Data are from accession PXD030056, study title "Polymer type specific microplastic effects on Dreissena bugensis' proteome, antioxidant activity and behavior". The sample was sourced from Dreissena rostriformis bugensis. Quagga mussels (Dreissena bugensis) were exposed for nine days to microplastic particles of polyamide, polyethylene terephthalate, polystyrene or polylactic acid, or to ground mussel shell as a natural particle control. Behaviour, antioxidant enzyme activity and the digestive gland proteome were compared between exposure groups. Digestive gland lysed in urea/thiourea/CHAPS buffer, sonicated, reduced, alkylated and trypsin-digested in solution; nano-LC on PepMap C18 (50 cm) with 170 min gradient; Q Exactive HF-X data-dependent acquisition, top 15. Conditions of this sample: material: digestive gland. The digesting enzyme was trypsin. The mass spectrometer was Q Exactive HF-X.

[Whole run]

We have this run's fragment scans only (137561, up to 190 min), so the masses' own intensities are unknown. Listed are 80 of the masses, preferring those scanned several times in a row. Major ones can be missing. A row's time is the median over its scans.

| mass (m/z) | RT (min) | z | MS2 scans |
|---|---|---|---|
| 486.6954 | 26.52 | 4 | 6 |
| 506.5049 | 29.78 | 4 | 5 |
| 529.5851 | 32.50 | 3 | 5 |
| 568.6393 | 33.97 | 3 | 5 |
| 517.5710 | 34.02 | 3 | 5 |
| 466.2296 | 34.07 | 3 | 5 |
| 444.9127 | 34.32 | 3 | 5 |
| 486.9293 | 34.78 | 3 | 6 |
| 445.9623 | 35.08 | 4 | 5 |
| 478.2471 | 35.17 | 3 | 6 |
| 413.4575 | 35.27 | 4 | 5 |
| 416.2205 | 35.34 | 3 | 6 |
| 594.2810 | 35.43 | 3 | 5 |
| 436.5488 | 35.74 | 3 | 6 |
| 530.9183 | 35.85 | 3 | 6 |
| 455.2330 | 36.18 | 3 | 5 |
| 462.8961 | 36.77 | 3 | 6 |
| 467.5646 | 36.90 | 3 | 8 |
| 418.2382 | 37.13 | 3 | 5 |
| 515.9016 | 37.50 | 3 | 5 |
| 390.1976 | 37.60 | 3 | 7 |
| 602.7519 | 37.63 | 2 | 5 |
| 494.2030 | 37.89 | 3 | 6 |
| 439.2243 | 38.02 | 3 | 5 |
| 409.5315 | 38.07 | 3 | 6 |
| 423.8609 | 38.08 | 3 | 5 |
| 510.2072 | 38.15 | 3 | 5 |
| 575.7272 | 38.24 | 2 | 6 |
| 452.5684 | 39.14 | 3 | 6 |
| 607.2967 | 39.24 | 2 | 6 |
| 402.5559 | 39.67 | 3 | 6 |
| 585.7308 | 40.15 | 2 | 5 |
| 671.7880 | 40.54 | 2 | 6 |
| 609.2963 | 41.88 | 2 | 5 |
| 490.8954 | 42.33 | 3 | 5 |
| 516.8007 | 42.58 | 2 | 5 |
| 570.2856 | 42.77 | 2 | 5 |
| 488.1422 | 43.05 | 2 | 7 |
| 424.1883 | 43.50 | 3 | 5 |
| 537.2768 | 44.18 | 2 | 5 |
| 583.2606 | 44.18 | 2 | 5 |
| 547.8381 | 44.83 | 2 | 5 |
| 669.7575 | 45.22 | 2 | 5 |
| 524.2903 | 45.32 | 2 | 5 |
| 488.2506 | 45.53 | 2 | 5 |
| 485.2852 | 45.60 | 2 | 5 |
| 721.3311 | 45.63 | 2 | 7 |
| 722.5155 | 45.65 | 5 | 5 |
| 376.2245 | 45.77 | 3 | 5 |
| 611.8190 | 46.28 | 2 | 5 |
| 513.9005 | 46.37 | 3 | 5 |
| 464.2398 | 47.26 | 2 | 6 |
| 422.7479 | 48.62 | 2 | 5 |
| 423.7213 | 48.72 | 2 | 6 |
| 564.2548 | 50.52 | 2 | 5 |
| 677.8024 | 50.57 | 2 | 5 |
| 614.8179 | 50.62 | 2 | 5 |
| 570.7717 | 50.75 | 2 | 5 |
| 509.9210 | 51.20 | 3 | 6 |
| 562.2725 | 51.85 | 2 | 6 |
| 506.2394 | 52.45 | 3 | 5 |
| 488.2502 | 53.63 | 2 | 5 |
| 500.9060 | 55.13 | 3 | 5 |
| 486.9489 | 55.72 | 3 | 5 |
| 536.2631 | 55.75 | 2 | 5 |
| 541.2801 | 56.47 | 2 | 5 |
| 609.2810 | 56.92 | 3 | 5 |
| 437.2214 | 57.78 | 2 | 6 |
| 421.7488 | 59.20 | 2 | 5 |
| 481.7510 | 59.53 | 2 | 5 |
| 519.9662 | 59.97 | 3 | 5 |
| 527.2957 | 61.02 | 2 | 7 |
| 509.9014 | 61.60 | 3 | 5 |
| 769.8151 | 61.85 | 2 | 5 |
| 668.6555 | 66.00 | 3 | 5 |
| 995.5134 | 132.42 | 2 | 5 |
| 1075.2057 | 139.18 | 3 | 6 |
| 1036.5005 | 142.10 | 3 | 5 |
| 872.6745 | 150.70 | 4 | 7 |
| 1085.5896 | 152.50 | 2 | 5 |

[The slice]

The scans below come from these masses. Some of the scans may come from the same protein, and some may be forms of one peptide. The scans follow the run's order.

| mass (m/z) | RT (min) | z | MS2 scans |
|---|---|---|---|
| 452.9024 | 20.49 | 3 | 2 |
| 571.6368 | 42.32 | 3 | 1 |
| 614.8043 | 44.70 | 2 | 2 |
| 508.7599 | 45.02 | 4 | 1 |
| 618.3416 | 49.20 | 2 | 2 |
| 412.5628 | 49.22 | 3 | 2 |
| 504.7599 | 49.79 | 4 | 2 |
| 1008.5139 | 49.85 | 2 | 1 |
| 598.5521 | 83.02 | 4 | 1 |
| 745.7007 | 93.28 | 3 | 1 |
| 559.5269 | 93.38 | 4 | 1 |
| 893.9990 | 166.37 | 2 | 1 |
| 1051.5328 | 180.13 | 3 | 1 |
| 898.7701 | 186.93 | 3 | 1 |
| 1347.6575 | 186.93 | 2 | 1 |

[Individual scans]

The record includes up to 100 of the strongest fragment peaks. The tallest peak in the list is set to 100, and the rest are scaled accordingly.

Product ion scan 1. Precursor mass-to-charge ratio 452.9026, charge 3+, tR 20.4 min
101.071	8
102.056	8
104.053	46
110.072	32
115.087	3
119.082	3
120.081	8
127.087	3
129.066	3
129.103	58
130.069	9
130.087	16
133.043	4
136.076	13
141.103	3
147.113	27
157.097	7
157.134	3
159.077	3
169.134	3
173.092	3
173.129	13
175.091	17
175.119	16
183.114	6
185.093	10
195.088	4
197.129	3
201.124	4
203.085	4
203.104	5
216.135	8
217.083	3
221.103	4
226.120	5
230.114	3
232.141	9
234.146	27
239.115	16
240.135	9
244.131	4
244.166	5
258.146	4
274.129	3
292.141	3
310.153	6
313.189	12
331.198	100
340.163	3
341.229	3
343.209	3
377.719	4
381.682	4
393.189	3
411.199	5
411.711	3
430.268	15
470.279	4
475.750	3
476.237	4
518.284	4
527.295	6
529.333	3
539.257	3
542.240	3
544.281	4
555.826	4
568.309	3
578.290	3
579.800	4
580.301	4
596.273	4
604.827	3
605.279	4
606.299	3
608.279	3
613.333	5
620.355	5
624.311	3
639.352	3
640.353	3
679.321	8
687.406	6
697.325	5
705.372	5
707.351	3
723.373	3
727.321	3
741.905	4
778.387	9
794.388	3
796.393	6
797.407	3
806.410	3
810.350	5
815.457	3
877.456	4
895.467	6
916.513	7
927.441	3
Matched peaks: [(147.113, "y1 +K"), (234.146, "y2 +S"), (331.198, "y3 +P"), (430.268, "y4 +V"), (529.333, "y5 +V"), (687.406, "y7 +GT"), (916.513, "y9 +TQ"), (527.295, "y10++ +H"), (613.333, "y12++ +AT"), (203.085, "b2 +MA"), (221.103, "b4++ +TH"), (542.240, "b5 +T"), (727.321, "b7 +QG"), (927.441, "b9 +TV"), (129.103, "y1-H2O"), (130.087, "y1-NH3"), (216.135, "y2-H2O"), (313.189, "y3-H2O"), (157.097, "y3-H2O++"), (518.284, "y10-H2O++"), (175.091, "a2"), (159.077, "int(GT)"), (169.134, "int(VP-CO)"), (173.092, "int(AT)"), (173.129, "int(TV-CO)"), (183.114, "int(TV-H2O)"), (185.093, "int(PS)"), (197.129, "int(VP)"), (201.124, "int(TV)"), (230.114, "int(TQ)"), (239.115, "int(TH)"), (240.135, "int(GTV-H2O)"), (258.146, "int(GTV)"), (292.141, "int(ATH-H2O)"), (310.153, "int(ATH)"), (340.163, "int(THT)"), (411.199, "int(ATHT)"), (101.071, "imm Q"), (104.053, "imm M"), (110.072, "imm H")]
Top hit: MATHTQGTVVPSK
Match confidence: near certain
Source protein: Annexin (DPMN_098065, A0A9D4R6A9, Dreissena polymorpha)

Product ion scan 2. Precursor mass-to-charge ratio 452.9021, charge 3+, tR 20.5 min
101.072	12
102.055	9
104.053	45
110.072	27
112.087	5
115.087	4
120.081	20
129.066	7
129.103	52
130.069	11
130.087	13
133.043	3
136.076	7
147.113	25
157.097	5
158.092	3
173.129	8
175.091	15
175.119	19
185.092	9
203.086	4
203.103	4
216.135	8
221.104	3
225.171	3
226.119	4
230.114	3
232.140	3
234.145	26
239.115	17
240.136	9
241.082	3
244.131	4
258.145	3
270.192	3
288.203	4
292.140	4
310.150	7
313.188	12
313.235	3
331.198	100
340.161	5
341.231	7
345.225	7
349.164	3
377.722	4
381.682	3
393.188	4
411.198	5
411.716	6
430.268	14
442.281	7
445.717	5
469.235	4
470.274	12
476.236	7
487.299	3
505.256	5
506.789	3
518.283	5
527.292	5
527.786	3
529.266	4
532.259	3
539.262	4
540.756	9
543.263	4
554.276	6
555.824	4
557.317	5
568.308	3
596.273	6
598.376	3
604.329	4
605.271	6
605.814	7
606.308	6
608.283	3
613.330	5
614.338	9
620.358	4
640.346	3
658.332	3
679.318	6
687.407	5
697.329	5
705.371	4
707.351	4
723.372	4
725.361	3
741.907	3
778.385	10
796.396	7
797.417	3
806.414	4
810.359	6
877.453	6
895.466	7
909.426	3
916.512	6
Same precursor as scan 1 and at about the same time. The peaks in common include that scan's y1, y2, y3, y4, y7, y9, y10++ and y12++.
Matched peaks: [(147.113, "y1 +K"), (234.145, "y2 +S"), (331.198, "y3 +P"), (430.268, "y4 +V"), (687.407, "y7 +GTV"), (916.512, "y9 +TQ"), (527.292, "y10++ +H"), (613.330, "y12++ +AT"), (203.086, "b2 +MA"), (221.104, "b4++ +TH"), (129.103, "y1-H2O"), (130.087, "y1-NH3"), (216.135, "y2-H2O"), (313.188, "y3-H2O"), (157.097, "y3-H2O++"), (518.283, "y10-H2O++"), (604.329, "y12-H2O++"), (810.359, "b8-H2O"), (909.426, "b9-H2O"), (175.091, "a2"), (185.092, "int(PS)"), (230.114, "int(TQ)"), (239.115, "int(TH)"), (240.136, "int(GTV-H2O)"), (258.145, "int(GTV)"), (292.140, "int(ATH-H2O)"), (310.150, "int(ATH)"), (340.161, "int(THT)"), (411.198, "int(ATHT)"), (101.072, "imm Q"), (104.053, "imm M"), (110.072, "imm H")]
Top hit: MATHTQGTVVPSK
Match confidence: near certain
Source protein: Annexin (DPMN_098065, A0A9D4R6A9, Dreissena polymorpha)

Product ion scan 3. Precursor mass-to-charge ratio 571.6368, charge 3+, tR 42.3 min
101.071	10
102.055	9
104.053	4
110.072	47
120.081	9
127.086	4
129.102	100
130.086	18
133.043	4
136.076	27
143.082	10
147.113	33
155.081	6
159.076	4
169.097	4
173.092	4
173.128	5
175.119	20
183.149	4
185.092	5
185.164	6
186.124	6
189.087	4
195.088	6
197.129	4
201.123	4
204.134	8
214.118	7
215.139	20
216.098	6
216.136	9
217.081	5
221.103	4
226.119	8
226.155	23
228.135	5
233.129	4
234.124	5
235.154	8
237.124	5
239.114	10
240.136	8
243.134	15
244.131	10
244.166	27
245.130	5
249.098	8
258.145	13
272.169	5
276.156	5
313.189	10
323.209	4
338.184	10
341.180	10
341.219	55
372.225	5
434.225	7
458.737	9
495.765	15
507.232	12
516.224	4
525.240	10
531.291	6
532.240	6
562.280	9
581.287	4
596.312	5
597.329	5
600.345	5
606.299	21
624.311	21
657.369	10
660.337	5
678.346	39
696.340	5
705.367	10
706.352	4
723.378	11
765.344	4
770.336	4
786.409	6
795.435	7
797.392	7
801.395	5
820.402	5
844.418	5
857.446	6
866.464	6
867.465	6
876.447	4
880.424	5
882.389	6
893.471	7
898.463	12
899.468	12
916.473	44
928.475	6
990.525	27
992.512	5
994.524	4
Matched peaks: [(147.113, "y1 +K"), (276.156, "y2 +E"), (434.225, "y4 +SA"), (581.287, "y5 +F"), (678.346, "y6 +P"), (893.471, "y8 +SK"), (990.525, "y9 +P"), (495.765, "y9++"), (239.114, "b2 +HT"), (525.240, "b5 +QGT"), (624.311, "b6 +V"), (723.378, "b7 +V"), (129.102, "y1-H2O"), (130.086, "y1-NH3"), (258.145, "y2-H2O"), (660.337, "y6-H2O"), (876.447, "y8-NH3"), (221.103, "b2-H2O"), (507.232, "b5-H2O"), (606.299, "b6-H2O"), (705.367, "b7-H2O"), (706.352, "b7-NH3"), (596.312, "a6"), (313.189, "int(PSK)"), (532.240, "int(PFSAE)"), (101.071, "imm Q"), (102.055, "imm E"), (110.072, "imm H"), (120.081, "imm F")]
Top hit: HTQGTVVPSKPFSAEK
Match confidence: near certain
Source protein: Annexin (DPMN_098065, A0A9D4R6A9, Dreissena polymorpha)

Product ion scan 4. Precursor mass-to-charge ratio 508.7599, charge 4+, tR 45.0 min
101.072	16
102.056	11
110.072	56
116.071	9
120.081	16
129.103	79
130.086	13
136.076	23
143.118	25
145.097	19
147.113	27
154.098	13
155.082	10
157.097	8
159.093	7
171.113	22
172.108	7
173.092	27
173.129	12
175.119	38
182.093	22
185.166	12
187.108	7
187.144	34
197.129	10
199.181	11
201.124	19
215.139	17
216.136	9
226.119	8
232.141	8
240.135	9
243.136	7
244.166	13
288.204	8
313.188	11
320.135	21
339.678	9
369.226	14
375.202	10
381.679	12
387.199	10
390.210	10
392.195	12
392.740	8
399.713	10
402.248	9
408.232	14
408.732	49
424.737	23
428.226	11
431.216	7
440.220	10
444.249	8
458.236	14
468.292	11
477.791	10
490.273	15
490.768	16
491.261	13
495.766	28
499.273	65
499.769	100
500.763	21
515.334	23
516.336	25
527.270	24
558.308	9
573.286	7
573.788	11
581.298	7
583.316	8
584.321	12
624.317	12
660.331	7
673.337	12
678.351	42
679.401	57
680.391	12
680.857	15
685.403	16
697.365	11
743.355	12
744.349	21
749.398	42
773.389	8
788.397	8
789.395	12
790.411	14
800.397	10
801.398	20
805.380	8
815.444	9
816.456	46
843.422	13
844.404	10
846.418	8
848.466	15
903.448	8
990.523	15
Against scan 3, this peptide measures about 319.12 Da heavier. Shared peaks include scan 3's y1, y5, y6, y9 and y9++.
Matched peaks: [(147.113, "y1 +K"), (581.298, "y5"), (678.351, "y6 +P"), (339.678, "y6++"), (990.523, "y9 +PSK"), (495.766, "y9++"), (843.422, "b16++"), (129.103, "y1-H2O"), (130.086, "y1-NH3"), (660.331, "y6-H2O"), (155.082, "b2-CH4SO"), (101.072, "imm Q"), (102.056, "imm E"), (110.072, "imm H"), (120.081, "imm F")]
Top hit: M[Oxidation]ATHTQGTVVPSKPFSAEK
Match confidence: very likely
Source protein: Annexin (DPMN_098065, A0A9D4R6A9, Dreissena polymorpha)

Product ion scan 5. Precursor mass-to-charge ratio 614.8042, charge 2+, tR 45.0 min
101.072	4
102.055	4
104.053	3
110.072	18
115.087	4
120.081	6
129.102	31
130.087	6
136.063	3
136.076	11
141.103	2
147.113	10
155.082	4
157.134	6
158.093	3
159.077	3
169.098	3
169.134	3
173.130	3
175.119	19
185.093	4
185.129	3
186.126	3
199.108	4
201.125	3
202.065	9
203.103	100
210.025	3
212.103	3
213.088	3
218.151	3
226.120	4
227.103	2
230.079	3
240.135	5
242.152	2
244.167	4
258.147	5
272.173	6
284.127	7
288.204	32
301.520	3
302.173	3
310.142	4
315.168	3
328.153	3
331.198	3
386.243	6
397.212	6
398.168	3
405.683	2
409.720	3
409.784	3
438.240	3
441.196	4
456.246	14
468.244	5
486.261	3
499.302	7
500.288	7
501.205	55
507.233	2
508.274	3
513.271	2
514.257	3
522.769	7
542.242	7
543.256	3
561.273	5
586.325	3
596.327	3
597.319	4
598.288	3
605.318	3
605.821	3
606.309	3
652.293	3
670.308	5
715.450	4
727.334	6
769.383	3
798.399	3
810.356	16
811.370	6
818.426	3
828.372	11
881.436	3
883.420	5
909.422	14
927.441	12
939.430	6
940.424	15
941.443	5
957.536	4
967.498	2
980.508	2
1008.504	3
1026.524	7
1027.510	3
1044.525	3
Relative to scan 1, this peptide measures about 128.09 Da lighter. Shared peaks include that scan's b5, b7 and b9. Shifted by that mass: that scan's y3 to 203.103 (y2 here), y4 to 302.173 (y3 here).
Matched peaks: [(203.103, "y2 +PS"), (302.173, "y3 +V"), (441.196, "b4"), (542.242, "b5 +T"), (670.308, "b6 +Q"), (727.334, "b7 +G"), (828.372, "b8 +T"), (927.441, "b9 +V"), (1026.524, "b10 +V"), (185.093, "y2-H2O"), (652.293, "b6-H2O"), (810.356, "b8-H2O"), (405.683, "b8-H2O++"), (909.422, "b9-H2O"), (1008.504, "b10-H2O"), (240.135, "int(GTV-H2O)"), (258.147, "int(GTV)"), (101.072, "imm Q"), (104.053, "imm M"), (110.072, "imm H")]
Top hit: MATHTQGTVVPS
Match confidence: near certain
Source protein: Annexin (DPMN_098065, A0A9D4R6A9, Dreissena polymorpha)

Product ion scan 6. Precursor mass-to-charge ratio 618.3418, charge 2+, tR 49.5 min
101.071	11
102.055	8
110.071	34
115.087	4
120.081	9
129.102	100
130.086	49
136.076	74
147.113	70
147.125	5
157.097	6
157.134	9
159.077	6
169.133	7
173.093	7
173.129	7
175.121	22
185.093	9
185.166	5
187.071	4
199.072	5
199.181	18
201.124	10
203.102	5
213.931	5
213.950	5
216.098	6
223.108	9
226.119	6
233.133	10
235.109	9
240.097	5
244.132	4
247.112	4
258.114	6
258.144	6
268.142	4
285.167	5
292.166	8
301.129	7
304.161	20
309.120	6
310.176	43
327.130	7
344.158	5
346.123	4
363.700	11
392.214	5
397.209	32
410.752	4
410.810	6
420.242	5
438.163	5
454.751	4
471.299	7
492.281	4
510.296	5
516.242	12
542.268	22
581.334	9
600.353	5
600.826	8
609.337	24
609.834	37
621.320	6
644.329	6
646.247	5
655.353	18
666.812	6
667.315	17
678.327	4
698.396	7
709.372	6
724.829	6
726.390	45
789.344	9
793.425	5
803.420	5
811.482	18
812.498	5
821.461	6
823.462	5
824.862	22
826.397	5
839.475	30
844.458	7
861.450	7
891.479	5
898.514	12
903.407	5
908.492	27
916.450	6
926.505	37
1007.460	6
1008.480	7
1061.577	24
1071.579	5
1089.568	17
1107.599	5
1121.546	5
Matched peaks: [(147.113, "y1 +K"), (310.176, "y2 +Y"), (397.209, "y3 +S"), (510.296, "y4 +L"), (581.334, "y5 +A"), (823.462, "y7 +EI"), (285.167, "b2 +QR"), (542.268, "b4 +QE"), (655.353, "b5 +I"), (726.390, "b6 +A"), (363.700, "b6++"), (839.475, "b7 +L"), (420.242, "b7++"), (926.505, "b8 +S"), (1089.568, "b9 +Y"), (129.102, "y1-H2O"), (130.086, "y1-NH3"), (292.166, "y2-H2O"), (492.281, "y4-H2O"), (268.142, "b2-NH3"), (821.461, "b7-H2O"), (908.492, "b8-H2O"), (454.751, "b8-H2O++"), (101.071, "a1"), (698.396, "a6"), (811.482, "a7"), (898.514, "a8"), (1061.577, "a9"), (609.337, "precursor-H2O++"), (609.834, "precursor-NH3++"), (173.129, "int(LS-CO)"), (201.124, "int(LS)"), (102.055, "imm E"), (136.076, "imm Y")]
Top hit: QRQEIALSYK
Match confidence: near certain
Source protein: Annexin (DPMN_098065, A0A9D4R6A9, Dreissena polymorpha)

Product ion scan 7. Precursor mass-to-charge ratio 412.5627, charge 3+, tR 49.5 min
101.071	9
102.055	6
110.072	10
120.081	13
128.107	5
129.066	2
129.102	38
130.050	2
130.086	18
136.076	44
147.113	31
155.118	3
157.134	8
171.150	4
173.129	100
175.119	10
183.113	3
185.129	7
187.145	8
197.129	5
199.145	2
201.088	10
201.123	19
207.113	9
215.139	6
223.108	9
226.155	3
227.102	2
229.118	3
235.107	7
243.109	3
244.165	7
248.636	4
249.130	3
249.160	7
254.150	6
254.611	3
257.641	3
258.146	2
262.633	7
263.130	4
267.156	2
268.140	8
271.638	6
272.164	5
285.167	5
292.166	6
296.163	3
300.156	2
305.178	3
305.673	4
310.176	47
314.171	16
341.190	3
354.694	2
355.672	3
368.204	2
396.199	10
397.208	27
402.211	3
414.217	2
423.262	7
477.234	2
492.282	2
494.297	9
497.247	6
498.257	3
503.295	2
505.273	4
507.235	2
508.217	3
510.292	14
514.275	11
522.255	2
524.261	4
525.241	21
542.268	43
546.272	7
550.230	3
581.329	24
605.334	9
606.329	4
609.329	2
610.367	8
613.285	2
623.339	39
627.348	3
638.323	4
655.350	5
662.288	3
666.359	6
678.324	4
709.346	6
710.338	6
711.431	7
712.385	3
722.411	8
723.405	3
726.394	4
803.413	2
The same neutral mass as scan 6, in a different charge state and at about the same time. Recurring here: that scan's b4, b5, b6, y1, y2, y3, y4 and y5.
Matched peaks: [(147.113, "y1 +K"), (310.176, "y2 +Y"), (397.208, "y3 +S"), (510.292, "y4 +L"), (581.329, "y5 +A"), (285.167, "b2 +QR"), (542.268, "b4 +QE"), (271.638, "b4++"), (655.350, "b5 +I"), (726.394, "b6 +A"), (129.102, "y1-H2O"), (130.086, "y1-NH3"), (292.166, "y2-H2O"), (492.282, "y4-H2O"), (267.156, "b2-H2O"), (268.140, "b2-NH3"), (396.199, "b3-NH3"), (524.261, "b4-H2O"), (525.241, "b4-NH3"), (262.633, "b4-H2O++"), (638.323, "b5-NH3"), (354.694, "b6-H2O++"), (101.071, "a1"), (514.275, "a4"), (296.163, "int(EIA-H2O)"), (314.171, "int(EIA)"), (102.055, "imm E"), (136.076, "imm Y")]
Top hit: QRQEIALSYK
Match confidence: near certain
Source protein: Annexin (DPMN_098065, A0A9D4R6A9, Dreissena polymorpha)

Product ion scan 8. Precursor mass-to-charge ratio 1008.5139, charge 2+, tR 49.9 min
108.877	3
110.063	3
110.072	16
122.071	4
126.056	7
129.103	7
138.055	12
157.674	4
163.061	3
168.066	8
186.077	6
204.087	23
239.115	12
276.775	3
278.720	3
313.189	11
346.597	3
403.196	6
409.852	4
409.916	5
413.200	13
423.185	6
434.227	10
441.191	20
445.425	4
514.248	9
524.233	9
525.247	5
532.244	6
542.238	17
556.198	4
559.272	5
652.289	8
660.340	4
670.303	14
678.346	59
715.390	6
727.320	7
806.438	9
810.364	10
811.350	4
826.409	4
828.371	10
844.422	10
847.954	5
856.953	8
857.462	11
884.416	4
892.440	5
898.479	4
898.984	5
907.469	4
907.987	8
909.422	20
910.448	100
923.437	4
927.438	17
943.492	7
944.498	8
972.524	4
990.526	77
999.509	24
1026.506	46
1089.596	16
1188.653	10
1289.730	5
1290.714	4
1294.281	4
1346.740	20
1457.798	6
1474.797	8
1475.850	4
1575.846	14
Compared with scan 3, the neutral mass is about 303.12 Da heavier. The peaks in common include that scan's y4, y6 and y9. Shifted by that mass: that scan's b2 to 542.238 (b5 here), b5 to 828.371 (b8 here), b6 to 927.438 (b9 here), b7 to 1026.506 (b10 here).
Matched peaks: [(434.227, "y4"), (678.346, "y6 +PF"), (806.438, "y7 +K"), (990.526, "y9 +PS"), (1089.596, "y10 +V"), (1188.653, "y11 +V"), (1289.730, "y12 +T"), (1346.740, "y13 +G"), (1474.797, "y14 +Q"), (1575.846, "y15 +T"), (856.953, "y16++ +H"), (907.469, "y17++ +T"), (441.191, "b4"), (542.238, "b5 +T"), (670.303, "b6 +Q"), (727.320, "b7 +G"), (828.371, "b8 +T"), (927.438, "b9 +V"), (1026.506, "b10 +V"), (129.103, "y1-H2O"), (660.340, "y6-H2O"), (972.524, "y9-H2O"), (847.954, "y16-H2O++"), (898.479, "y17-H2O++"), (423.185, "b4-H2O"), (524.233, "b5-H2O"), (652.289, "b6-H2O"), (810.364, "b8-H2O"), (811.350, "b8-NH3"), (909.422, "b9-H2O"), (826.409, "b16-H2O++"), (413.200, "a4"), (514.248, "a5"), (999.509, "precursor-H2O++"), (239.115, "int(TH)"), (313.189, "int(PSK)"), (403.196, "int(PFSA)"), (532.244, "int(PFSAE)"), (110.072, "imm H"), (898.984, "y17-H2O++ isotope")]
Top hit: MATHTQGTVVPSKPFSAEK
Match confidence: near certain
Source protein: Annexin (DPMN_098065, A0A9D4R6A9, Dreissena polymorpha)

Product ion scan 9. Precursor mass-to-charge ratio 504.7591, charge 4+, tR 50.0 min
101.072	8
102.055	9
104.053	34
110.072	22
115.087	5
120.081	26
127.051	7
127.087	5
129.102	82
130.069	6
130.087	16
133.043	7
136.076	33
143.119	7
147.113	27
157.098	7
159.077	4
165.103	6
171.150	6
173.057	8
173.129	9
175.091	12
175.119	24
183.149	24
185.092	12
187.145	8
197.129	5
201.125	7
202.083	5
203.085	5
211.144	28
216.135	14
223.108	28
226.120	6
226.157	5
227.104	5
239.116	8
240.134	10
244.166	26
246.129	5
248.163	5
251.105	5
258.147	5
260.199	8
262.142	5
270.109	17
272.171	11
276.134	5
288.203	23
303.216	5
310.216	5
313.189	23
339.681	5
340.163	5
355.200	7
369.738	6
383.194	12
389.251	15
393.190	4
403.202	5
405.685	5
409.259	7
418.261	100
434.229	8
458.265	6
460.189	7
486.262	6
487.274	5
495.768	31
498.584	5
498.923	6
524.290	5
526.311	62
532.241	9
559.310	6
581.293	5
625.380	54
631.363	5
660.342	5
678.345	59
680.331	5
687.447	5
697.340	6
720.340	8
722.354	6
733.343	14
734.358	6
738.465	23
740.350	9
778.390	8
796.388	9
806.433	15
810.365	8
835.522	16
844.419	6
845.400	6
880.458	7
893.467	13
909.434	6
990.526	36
The same neutral mass as scan 8, in a different charge state and at about the same time. Recurring here: scan 8's y4, y6, y7 and y9.
Matched peaks: [(147.113, "y1 +K"), (434.229, "y4 +SAE"), (581.293, "y5 +F"), (678.345, "y6 +P"), (339.681, "y6++"), (806.433, "y7 +K"), (893.467, "y8 +S"), (990.526, "y9 +P"), (495.768, "y9++"), (203.085, "b2 +MA"), (129.102, "y1-H2O"), (130.087, "y1-NH3"), (258.147, "y2-H2O"), (130.069, "y2-NH3++"), (660.342, "y6-H2O"), (810.365, "b8-H2O"), (405.685, "b8-H2O++"), (909.434, "b9-H2O"), (175.091, "a2"), (276.134, "a3"), (313.189, "int(PSK)"), (340.163, "int(THT)"), (532.241, "int(PFSAE)"), (101.072, "imm Q"), (102.055, "imm E"), (104.053, "imm M"), (110.072, "imm H"), (120.081, "imm F")]
Top hit: MATHTQGTVVPSKPFSAEK
Match confidence: very likely
Source protein: Annexin (DPMN_098065, A0A9D4R6A9, Dreissena polymorpha)
Likely interfering peptide: GDPLVHTLR [z=2] - b2 173.057, y1 175.119, b3 270.109, y2 288.203, b4 383.194, y3 389.251, y4 526.311, y5 625.380, y6 738.465

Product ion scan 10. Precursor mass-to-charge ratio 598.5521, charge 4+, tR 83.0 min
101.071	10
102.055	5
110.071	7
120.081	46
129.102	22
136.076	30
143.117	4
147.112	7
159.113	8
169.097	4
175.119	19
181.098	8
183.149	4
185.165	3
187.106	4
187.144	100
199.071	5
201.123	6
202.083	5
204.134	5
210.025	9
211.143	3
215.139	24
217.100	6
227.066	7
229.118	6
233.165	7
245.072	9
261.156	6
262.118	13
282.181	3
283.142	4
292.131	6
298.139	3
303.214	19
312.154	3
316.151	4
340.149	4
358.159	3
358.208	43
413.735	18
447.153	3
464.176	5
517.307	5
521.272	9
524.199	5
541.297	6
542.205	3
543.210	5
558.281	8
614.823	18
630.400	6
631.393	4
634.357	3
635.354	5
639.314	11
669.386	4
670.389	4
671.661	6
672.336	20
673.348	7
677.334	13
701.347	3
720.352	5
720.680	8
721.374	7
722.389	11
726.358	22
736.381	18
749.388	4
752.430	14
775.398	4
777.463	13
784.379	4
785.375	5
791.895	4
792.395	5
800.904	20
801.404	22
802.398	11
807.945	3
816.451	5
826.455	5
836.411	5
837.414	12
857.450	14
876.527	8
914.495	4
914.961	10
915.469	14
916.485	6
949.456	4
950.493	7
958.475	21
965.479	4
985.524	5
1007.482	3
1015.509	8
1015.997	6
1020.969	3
Matched peaks: [(175.119, "y1 +R"), (413.735, "y7++"), (558.281, "y10++ +SSD"), (614.823, "y11++ +I"), (672.336, "y12++ +D"), (736.381, "y13++ +K"), (800.904, "y14++ +E"), (857.450, "y15++ +I"), (914.961, "y16++ +D"), (958.475, "y17++ +S"), (639.314, "y17+++"), (677.334, "y18+++ +N"), (726.358, "y19+++ +F"), (215.139, "b2 +TL"), (791.895, "y14-H2O++"), (792.395, "y14-NH3++"), (187.144, "a2"), (201.123, "int(IS)"), (202.083, "int(NS)"), (229.118, "int(DI)"), (262.118, "int(FN)"), (298.139, "int(SDI-H2O)"), (316.151, "int(SDI)"), (340.149, "int(DIE-H2O)"), (358.159, "int(DIE)"), (464.176, "int(FNSD)"), (102.055, "imm E"), (110.071, "imm H"), (120.081, "imm F"), (801.404, "y14++ isotope"), (915.469, "y16++ isotope")]
Top hit: TLFNSDIEKDISSDTSGHLRR
Match confidence: near certain
Source protein: Annexin (DPMN_098065, A0A9D4R6A9, Dreissena polymorpha)

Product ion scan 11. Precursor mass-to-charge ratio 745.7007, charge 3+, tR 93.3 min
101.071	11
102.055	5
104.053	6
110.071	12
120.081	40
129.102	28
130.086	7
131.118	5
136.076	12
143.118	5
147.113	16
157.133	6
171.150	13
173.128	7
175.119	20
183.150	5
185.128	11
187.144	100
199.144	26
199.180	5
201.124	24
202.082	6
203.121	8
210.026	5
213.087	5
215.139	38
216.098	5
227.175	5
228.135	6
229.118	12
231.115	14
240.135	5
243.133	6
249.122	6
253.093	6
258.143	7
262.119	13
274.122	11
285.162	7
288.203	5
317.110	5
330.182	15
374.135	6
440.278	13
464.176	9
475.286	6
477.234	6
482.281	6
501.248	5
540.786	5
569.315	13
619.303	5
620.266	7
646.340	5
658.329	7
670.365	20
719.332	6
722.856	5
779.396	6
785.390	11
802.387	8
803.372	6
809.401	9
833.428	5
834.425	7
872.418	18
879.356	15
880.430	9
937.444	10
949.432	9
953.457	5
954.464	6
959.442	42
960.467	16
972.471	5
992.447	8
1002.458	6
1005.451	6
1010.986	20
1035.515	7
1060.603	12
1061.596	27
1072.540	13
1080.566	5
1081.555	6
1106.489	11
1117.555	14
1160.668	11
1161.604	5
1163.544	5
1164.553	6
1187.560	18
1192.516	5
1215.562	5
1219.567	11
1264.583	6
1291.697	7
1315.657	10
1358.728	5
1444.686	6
Against scan 10, the neutral mass is about 156.10 Da lighter. The peaks in common include that scan's b2 and y1. Moved by the same mass, divided by the ion's charge: scan 10's y13++ to 658.329 (y12++ here), y14++ to 722.856 (y13++ here), y15++ to 779.396 (y14++ here), y17++ to 880.430 (y16++ here).
Matched peaks: [(175.119, "y1 +R"), (288.203, "y2 +L"), (482.281, "y4 +GH"), (569.315, "y5 +S"), (285.162, "y5++"), (670.365, "y6 +T"), (785.390, "y7 +D"), (872.418, "y8 +S"), (959.442, "y9 +S"), (1072.540, "y10 +I"), (1187.560, "y11 +D"), (1315.657, "y12 +K"), (658.329, "y12++"), (1444.686, "y13 +E"), (722.856, "y13++"), (779.396, "y14++ +I"), (880.430, "y16++ +SD"), (937.444, "y17++ +N"), (1010.986, "y18++ +F"), (215.139, "b2 +TL"), (1163.544, "b10"), (1002.458, "y18-NH3++"), (187.144, "a2"), (173.128, "int(IS-CO)"), (201.124, "int(IS)"), (202.082, "int(NS)"), (229.118, "int(DI)"), (240.135, "int(EK-H2O)"), (243.133, "int(IE)"), (258.143, "int(EK)"), (262.119, "int(FN)"), (317.110, "int(NSD)"), (464.176, "int(FNSD)"), (102.055, "imm E"), (110.071, "imm H"), (120.081, "imm F"), (1164.553, "b10 isotope")]
Top hit: TLFNSDIEKDISSDTSGHLR
Match confidence: near certain
Source protein: Annexin (DPMN_098065, A0A9D4R6A9, Dreissena polymorpha)

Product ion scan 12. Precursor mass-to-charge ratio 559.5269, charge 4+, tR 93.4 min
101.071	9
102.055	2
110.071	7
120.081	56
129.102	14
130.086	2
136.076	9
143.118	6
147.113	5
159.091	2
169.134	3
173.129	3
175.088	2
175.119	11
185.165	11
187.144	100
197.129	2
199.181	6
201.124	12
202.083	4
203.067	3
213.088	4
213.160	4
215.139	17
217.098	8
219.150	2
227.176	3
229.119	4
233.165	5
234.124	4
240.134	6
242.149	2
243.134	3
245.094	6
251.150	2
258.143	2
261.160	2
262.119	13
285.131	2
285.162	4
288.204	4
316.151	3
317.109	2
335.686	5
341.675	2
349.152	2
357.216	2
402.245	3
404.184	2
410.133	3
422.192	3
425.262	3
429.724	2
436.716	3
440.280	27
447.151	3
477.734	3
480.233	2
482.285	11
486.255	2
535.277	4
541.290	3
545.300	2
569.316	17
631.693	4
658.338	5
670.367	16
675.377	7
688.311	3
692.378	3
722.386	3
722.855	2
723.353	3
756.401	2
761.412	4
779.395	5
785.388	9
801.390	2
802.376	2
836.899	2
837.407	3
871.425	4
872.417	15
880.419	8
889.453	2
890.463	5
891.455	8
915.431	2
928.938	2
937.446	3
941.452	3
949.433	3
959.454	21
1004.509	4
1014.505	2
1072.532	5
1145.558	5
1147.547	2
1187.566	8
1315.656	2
The same neutral mass as scan 11, at another charge and at about the same time. The peaks in common include scan 11's y10, y11, y12, y12++, y13++, y14++, y16++ and y17++.
Matched peaks: [(175.119, "y1 +R"), (288.204, "y2 +L"), (425.262, "y3 +H"), (482.285, "y4 +G"), (569.316, "y5 +S"), (285.162, "y5++"), (670.367, "y6 +T"), (335.686, "y6++"), (785.388, "y7 +D"), (872.417, "y8 +S"), (436.716, "y8++"), (959.454, "y9 +S"), (480.233, "y9++"), (1072.532, "y10 +I"), (1187.566, "y11 +D"), (1315.656, "y12 +K"), (658.338, "y12++"), (722.855, "y13++ +E"), (779.395, "y14++ +I"), (836.899, "y15++ +D"), (880.419, "y16++ +S"), (937.446, "y17++ +N"), (215.139, "b2 +TL"), (941.452, "y9-H2O"), (871.425, "y16-H2O++"), (928.938, "y17-NH3++"), (197.129, "b2-H2O"), (1145.558, "b10-H2O"), (187.144, "a2"), (173.129, "int(IS-CO)"), (201.124, "int(IS)"), (202.083, "int(NS)"), (203.067, "int(SD)"), (229.119, "int(DI)"), (233.165, "int(LF-CO)"), (234.124, "int(FN-CO)"), (240.134, "int(EK-H2O)"), (243.134, "int(IE)"), (251.150, "int(HL)"), (258.143, "int(EK)"), (261.160, "int(LF)"), (262.119, "int(FN)"), (316.151, "int(SDI)"), (317.109, "int(NSD)"), (349.152, "int(FNS)"), (357.216, "int(KDI)"), (486.255, "int(DIEK)"), (102.055, "imm E"), (110.071, "imm H"), (120.081, "imm F"), (723.353, "y13++ isotope"), (837.407, "y15++ isotope")]
Top hit: TLFNSDIEKDISSDTSGHLR
Match confidence: near certain
Source protein: Annexin (DPMN_098065, A0A9D4R6A9, Dreissena polymorpha)

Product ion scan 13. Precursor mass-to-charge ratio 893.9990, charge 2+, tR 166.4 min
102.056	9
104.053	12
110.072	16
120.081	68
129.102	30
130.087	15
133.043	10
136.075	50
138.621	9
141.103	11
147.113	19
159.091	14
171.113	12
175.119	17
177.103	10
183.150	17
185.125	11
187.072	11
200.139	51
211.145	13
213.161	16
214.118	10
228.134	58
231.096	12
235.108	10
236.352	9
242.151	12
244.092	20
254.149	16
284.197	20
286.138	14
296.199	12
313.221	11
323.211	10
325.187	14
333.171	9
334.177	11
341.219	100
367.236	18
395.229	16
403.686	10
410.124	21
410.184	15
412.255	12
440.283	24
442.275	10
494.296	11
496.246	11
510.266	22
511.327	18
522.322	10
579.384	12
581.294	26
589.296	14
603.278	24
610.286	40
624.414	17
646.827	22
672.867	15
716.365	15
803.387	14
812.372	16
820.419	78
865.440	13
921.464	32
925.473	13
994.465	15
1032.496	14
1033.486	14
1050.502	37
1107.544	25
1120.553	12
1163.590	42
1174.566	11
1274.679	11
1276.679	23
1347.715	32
Matched peaks: [(147.113, "y1 +K"), (333.171, "y3 +DA"), (496.246, "y4 +Y"), (610.286, "y5 +N"), (820.419, "y7 +PI"), (921.464, "y8 +T"), (1050.502, "y9 +E"), (1163.590, "y10 +L"), (1276.679, "y11 +L"), (1347.715, "y12 +A"), (228.134, "b2 +NL"), (341.219, "b3 +L"), (440.283, "b4 +V"), (511.327, "b5 +A"), (624.414, "b6 +L"), (129.102, "y1-H2O"), (130.087, "y1-NH3"), (803.387, "y7-NH3"), (1032.496, "y9-H2O"), (1033.486, "y9-NH3"), (323.211, "b3-H2O"), (494.296, "b5-NH3"), (200.139, "a2"), (313.221, "a3"), (171.113, "int(VA)"), (183.150, "int(PI-CO)"), (187.072, "int(DA)"), (211.145, "int(PI)"), (213.161, "int(LV)"), (231.096, "int(ET)"), (284.197, "int(LVA)"), (325.187, "int(PIN)"), (603.278, "int(PINYD)"), (102.056, "imm E"), (136.075, "imm Y")]
Top hit: NLLVALLETPINYDAK
Match confidence: near certain
Source protein: Annexin (DPMN_098065, A0A9D4R6A9, Dreissena polymorpha)

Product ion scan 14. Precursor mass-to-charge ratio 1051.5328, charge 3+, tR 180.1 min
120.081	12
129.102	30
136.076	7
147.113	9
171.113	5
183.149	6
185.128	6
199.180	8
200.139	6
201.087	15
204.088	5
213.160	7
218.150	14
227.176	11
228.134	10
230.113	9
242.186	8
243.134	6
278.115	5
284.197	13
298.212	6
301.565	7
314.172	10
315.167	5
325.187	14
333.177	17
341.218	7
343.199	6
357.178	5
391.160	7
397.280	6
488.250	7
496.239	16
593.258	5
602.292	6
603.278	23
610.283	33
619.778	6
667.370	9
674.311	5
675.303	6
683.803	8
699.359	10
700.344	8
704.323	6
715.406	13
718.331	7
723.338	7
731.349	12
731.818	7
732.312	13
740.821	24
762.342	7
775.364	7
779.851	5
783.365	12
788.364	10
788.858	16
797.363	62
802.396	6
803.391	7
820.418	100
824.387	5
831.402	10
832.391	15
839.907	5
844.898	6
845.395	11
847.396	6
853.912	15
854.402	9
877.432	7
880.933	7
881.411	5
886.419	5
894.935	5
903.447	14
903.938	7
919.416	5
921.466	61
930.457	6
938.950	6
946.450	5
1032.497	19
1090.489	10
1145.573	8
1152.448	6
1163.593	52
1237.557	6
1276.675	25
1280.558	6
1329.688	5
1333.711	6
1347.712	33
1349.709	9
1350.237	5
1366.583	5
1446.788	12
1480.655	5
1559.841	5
Against scan 13, this peptide measures about 1365.59 Da heavier. The peaks in common include scan 13's y3, y4, y5, y7, y8, y10, y11 and y12.
Matched peaks: [(147.113, "y1 +K"), (218.150, "y2 +A"), (333.177, "y3 +D"), (496.239, "y4 +Y"), (610.283, "y5 +N"), (820.418, "y7 +PI"), (921.466, "y8 +T"), (1163.593, "y10 +LE"), (1276.675, "y11 +L"), (1347.712, "y12 +A"), (1446.788, "y13 +V"), (1559.841, "y14 +L"), (201.087, "b2 +AE"), (314.172, "b3 +L"), (602.292, "b5 +KC[Carbamidomethyl]"), (731.349, "b6 +E"), (832.391, "b7 +T"), (919.416, "b8 +S"), (1090.489, "b10 +GN"), (1237.557, "b11 +F"), (1366.583, "b12 +E"), (683.803, "b12++"), (1480.655, "b13 +N"), (740.821, "b13++"), (797.363, "b14++ +L"), (853.912, "b15++ +L"), (903.447, "b16++ +V"), (938.950, "b17++ +A"), (129.102, "y1-H2O"), (200.139, "y2-H2O"), (315.167, "y3-H2O"), (593.258, "y5-NH3"), (802.396, "y7-H2O"), (803.391, "y7-NH3"), (1032.497, "y9-H2O"), (1145.573, "y10-H2O"), (1329.688, "y12-H2O"), (731.818, "b13-H2O++"), (732.312, "b13-NH3++"), (788.364, "b14-H2O++"), (788.858, "b14-NH3++"), (844.898, "b15-H2O++"), (845.395, "b15-NH3++"), (894.935, "b16-NH3++"), (930.457, "b17-NH3++"), (171.113, "int(VA)"), (185.128, "int(AL)"), (199.180, "int(LL-CO)"), (213.160, "int(LV)"), (227.176, "int(LL)"), (228.134, "int(NL)"), (242.186, "int(LK)"), (243.134, "int(EL)"), (278.115, "int(NY)"), (284.197, "int(LVA)"), (298.212, "int(ALL)"), (325.187, "int(PIN)"), (341.218, "int(NLL)"), (357.178, "int(ENL)"), (391.160, "int(NFE)"), (397.280, "int(LLVA)"), (488.250, "int(PINY)"), (603.278, "int(PINYD)"), (674.311, "int(PINYDA)"), (120.081, "imm F"), (136.076, "imm Y")]
Top hit: AELKC[Carbamidomethyl]ETSGNFENLLVALLETPINYDAK
Match confidence: near certain
Source protein: Annexin (DPMN_098065, A0A9D4R6A9, Dreissena polymorpha)

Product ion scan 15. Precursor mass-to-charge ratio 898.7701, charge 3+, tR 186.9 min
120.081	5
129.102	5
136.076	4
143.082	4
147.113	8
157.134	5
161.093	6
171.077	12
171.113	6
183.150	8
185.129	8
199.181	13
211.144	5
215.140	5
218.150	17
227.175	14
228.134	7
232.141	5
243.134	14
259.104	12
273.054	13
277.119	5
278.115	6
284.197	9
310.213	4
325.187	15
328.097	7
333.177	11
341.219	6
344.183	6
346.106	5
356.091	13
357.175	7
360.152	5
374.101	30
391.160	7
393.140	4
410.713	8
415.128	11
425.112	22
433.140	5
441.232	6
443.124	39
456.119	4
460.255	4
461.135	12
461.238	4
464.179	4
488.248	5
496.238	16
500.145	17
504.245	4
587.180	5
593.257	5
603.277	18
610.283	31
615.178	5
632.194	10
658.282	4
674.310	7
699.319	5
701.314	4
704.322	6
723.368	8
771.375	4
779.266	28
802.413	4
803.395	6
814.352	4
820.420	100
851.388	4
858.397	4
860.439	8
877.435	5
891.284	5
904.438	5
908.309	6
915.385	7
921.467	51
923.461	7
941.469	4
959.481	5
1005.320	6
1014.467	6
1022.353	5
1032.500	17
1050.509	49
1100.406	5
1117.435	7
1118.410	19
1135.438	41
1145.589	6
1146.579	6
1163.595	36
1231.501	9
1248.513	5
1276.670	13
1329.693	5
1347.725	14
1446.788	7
Compared with scan 14, the neutral mass is about 458.29 Da lighter. Recurring here: that scan's y4, y5, y7, y8, y10, y11, y12 and y13. Shifted by that mass: scan 14's b6 to 273.054 (b2 here), b7 to 374.101 (b3 here), b8 to 461.135 (b4 here), b10 to 632.194 (b6 here), b11 to 779.266 (b7 here).
Matched peaks: [(147.113, "y1 +K"), (218.150, "y2 +A"), (333.177, "y3 +D"), (496.238, "y4 +Y"), (610.283, "y5 +N"), (723.368, "y6 +I"), (820.420, "y7 +P"), (410.713, "y7++"), (921.467, "y8 +T"), (461.238, "y8++"), (1050.509, "y9 +E"), (1163.595, "y10 +L"), (1276.670, "y11 +L"), (1347.725, "y12 +A"), (1446.788, "y13 +V"), (273.054, "b2 +C[Pyro-carbamidomethyl]E"), (374.101, "b3 +T"), (461.135, "b4 +S"), (632.194, "b6 +GN"), (779.266, "b7 +F"), (908.309, "b8 +E"), (1022.353, "b9 +N"), (1135.438, "b10 +L"), (1248.513, "b11 +L"), (129.102, "y1-H2O"), (593.257, "y5-NH3"), (802.413, "y7-H2O"), (803.395, "y7-NH3"), (904.438, "y8-NH3"), (1032.500, "y9-H2O"), (1145.589, "y10-H2O"), (1329.693, "y12-H2O"), (356.091, "b3-H2O"), (443.124, "b4-H2O"), (500.145, "b5-H2O"), (891.284, "b8-NH3"), (1005.320, "b9-NH3"), (1117.435, "b10-H2O"), (1118.410, "b10-NH3"), (1231.501, "b11-NH3"), (346.106, "a3"), (433.140, "a4"), (157.134, "int(AL-CO)"), (171.113, "int(VA)"), (183.150, "int(PI-CO)"), (185.129, "int(AL)"), (199.181, "int(LL-CO)"), (211.144, "int(PI)"), (215.140, "int(LE-CO)"), (227.175, "int(LL)"), (228.134, "int(NL)"), (243.134, "int(LE)"), (259.104, "int(SGN)"), (277.119, "int(FE)"), (278.115, "int(NY)"), (284.197, "int(LVA)"), (325.187, "int(PIN)"), (341.219, "int(NLL)"), (344.183, "int(LET)"), (357.175, "int(ENL)"), (360.152, "int(TSGN)"), (391.160, "int(NFE)"), (393.140, "int(NYD)"), (441.232, "int(LETP)"), (464.179, "int(NYDA)"), (488.248, "int(PINY)"), (504.245, "int(FENL)"), (603.277, "int(PINYD)"), (674.310, "int(PINYDA)"), (120.081, "imm F"), (136.076, "imm Y")]
Top hit: C[Pyro-carbamidomethyl]ETSGNFENLLVALLETPINYDAK
Match confidence: likely
Source protein: Annexin (DPMN_098065, A0A9D4R6A9, Dreissena polymorpha), if the peptide is right

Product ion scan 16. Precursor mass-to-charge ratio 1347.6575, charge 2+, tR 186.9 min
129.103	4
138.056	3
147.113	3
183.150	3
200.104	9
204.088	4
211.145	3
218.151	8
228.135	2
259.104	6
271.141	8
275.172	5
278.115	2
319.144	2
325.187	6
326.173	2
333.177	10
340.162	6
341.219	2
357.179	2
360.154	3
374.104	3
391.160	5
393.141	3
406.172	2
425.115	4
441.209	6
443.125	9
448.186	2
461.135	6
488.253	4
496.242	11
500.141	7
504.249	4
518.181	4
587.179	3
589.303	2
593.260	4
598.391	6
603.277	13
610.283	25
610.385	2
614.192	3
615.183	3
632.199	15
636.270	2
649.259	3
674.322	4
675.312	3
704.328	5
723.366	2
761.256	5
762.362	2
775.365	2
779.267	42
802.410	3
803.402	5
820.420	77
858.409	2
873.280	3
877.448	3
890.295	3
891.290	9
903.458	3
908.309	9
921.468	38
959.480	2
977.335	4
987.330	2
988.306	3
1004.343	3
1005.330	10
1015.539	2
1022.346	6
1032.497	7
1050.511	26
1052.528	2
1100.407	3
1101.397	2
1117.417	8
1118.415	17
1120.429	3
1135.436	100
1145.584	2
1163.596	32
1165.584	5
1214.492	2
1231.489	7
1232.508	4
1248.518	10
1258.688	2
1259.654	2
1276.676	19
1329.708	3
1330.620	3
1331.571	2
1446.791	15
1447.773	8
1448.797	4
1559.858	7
Relative to scan 14, this peptide measures about 458.28 Da lighter. Shared peaks include that scan's y4, y5, y7, y8, y10, y11, y13 and y14. Moved by the same mass: that scan's b8 to 461.135 (b4 here), b10 to 632.199 (b6 here), b11 to 779.267 (b7 here), b12 to 908.309 (b8 here).
Matched peaks: [(147.113, "y1 +K"), (218.151, "y2 +A"), (333.177, "y3 +D"), (496.242, "y4 +Y"), (610.283, "y5 +N"), (723.366, "y6 +I"), (820.420, "y7 +P"), (921.468, "y8 +T"), (1050.511, "y9 +E"), (1163.596, "y10 +L"), (1276.676, "y11 +L"), (1446.791, "y13 +VA"), (1559.858, "y14 +L"), (374.104, "b3 +C[Pyro-carbamidomethyl]ET"), (461.135, "b4 +S"), (632.199, "b6 +GN"), (779.267, "b7 +F"), (908.309, "b8 +E"), (1022.346, "b9 +N"), (1135.436, "b10 +L"), (1248.518, "b11 +L"), (129.103, "y1-H2O"), (593.260, "y5-NH3"), (802.410, "y7-H2O"), (903.458, "y8-H2O"), (1032.497, "y9-H2O"), (1145.584, "y10-H2O"), (1259.654, "y11-NH3"), (1329.708, "y12-H2O"), (443.125, "b4-H2O"), (500.141, "b5-H2O"), (614.192, "b6-H2O"), (761.256, "b7-H2O"), (890.295, "b8-H2O"), (891.290, "b8-NH3"), (1004.343, "b9-H2O"), (1005.330, "b9-NH3"), (1117.417, "b10-H2O"), (1118.415, "b10-NH3"), (1231.489, "b11-NH3"), (183.150, "int(PI-CO)"), (211.145, "int(PI)"), (228.135, "int(NL)"), (259.104, "int(SGN)"), (278.115, "int(NY)"), (325.187, "int(PIN)"), (341.219, "int(NLL)"), (357.179, "int(ENL)"), (360.154, "int(TSGN)"), (391.160, "int(NFE)"), (393.141, "int(NYD)"), (406.172, "int(SGNF)"), (448.186, "int(GNFE)"), (488.253, "int(PINY)"), (504.249, "int(FENL)"), (603.277, "int(PINYD)")]
Top hit: C[Pyro-carbamidomethyl]ETSGNFENLLVALLETPINYDAK
Match confidence: likely
Source protein: Annexin (DPMN_098065, A0A9D4R6A9, Dreissena polymorpha), if the peptide is right

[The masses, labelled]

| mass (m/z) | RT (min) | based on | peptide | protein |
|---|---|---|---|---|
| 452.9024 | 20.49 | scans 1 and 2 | MATHTQGTVVPSK | Annexin (A0A9D4R6A9) |
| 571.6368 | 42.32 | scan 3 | HTQGTVVPSKPFSAEK | Annexin (A0A9D4R6A9) |
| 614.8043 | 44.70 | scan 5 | MATHTQGTVVPS | Annexin (A0A9D4R6A9) |
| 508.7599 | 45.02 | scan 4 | M[Oxidation]ATHTQGTVVPSKPFSAEK | Annexin (A0A9D4R6A9) |
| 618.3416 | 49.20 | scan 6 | QRQEIALSYK | Annexin (A0A9D4R6A9) |
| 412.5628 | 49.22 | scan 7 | QRQEIALSYK | Annexin (A0A9D4R6A9) |
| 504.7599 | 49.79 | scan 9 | MATHTQGTVVPSKPFSAEK | Annexin (A0A9D4R6A9) |
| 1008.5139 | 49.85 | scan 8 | MATHTQGTVVPSKPFSAEK | Annexin (A0A9D4R6A9) |
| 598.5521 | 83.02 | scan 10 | TLFNSDIEKDISSDTSGHLRR | Annexin (A0A9D4R6A9) |
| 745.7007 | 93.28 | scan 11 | TLFNSDIEKDISSDTSGHLR | Annexin (A0A9D4R6A9) |
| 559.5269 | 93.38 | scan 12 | TLFNSDIEKDISSDTSGHLR | Annexin (A0A9D4R6A9) |
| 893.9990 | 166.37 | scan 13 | NLLVALLETPINYDAK | Annexin (A0A9D4R6A9) |
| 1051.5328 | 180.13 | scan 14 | AELKC[Carbamidomethyl]ETSGNFENLLVALLETPINYDAK | Annexin (A0A9D4R6A9) |
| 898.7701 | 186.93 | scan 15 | C[Pyro-carbamidomethyl]ETSGNFENLLVALLETPINYDAK (uncertain) | Annexin (A0A9D4R6A9), if the peptide is right |
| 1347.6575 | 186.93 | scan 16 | C[Pyro-carbamidomethyl]ETSGNFENLLVALLETPINYDAK (uncertain) | Annexin (A0A9D4R6A9), if the peptide is right |

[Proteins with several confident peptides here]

- Scans 1, 2, 3, 4, 5, 6, 7, 8, 9, 10, 11, 12, 13 and 14: 9 peptides of Annexin (DPMN_098065, A0A9D4R6A9, Dreissena polymorpha). These scans cover residues 10-28, 58-67, 76-103 and 140-160 of its 328 residues. Scans 15 and 16 may belong here too.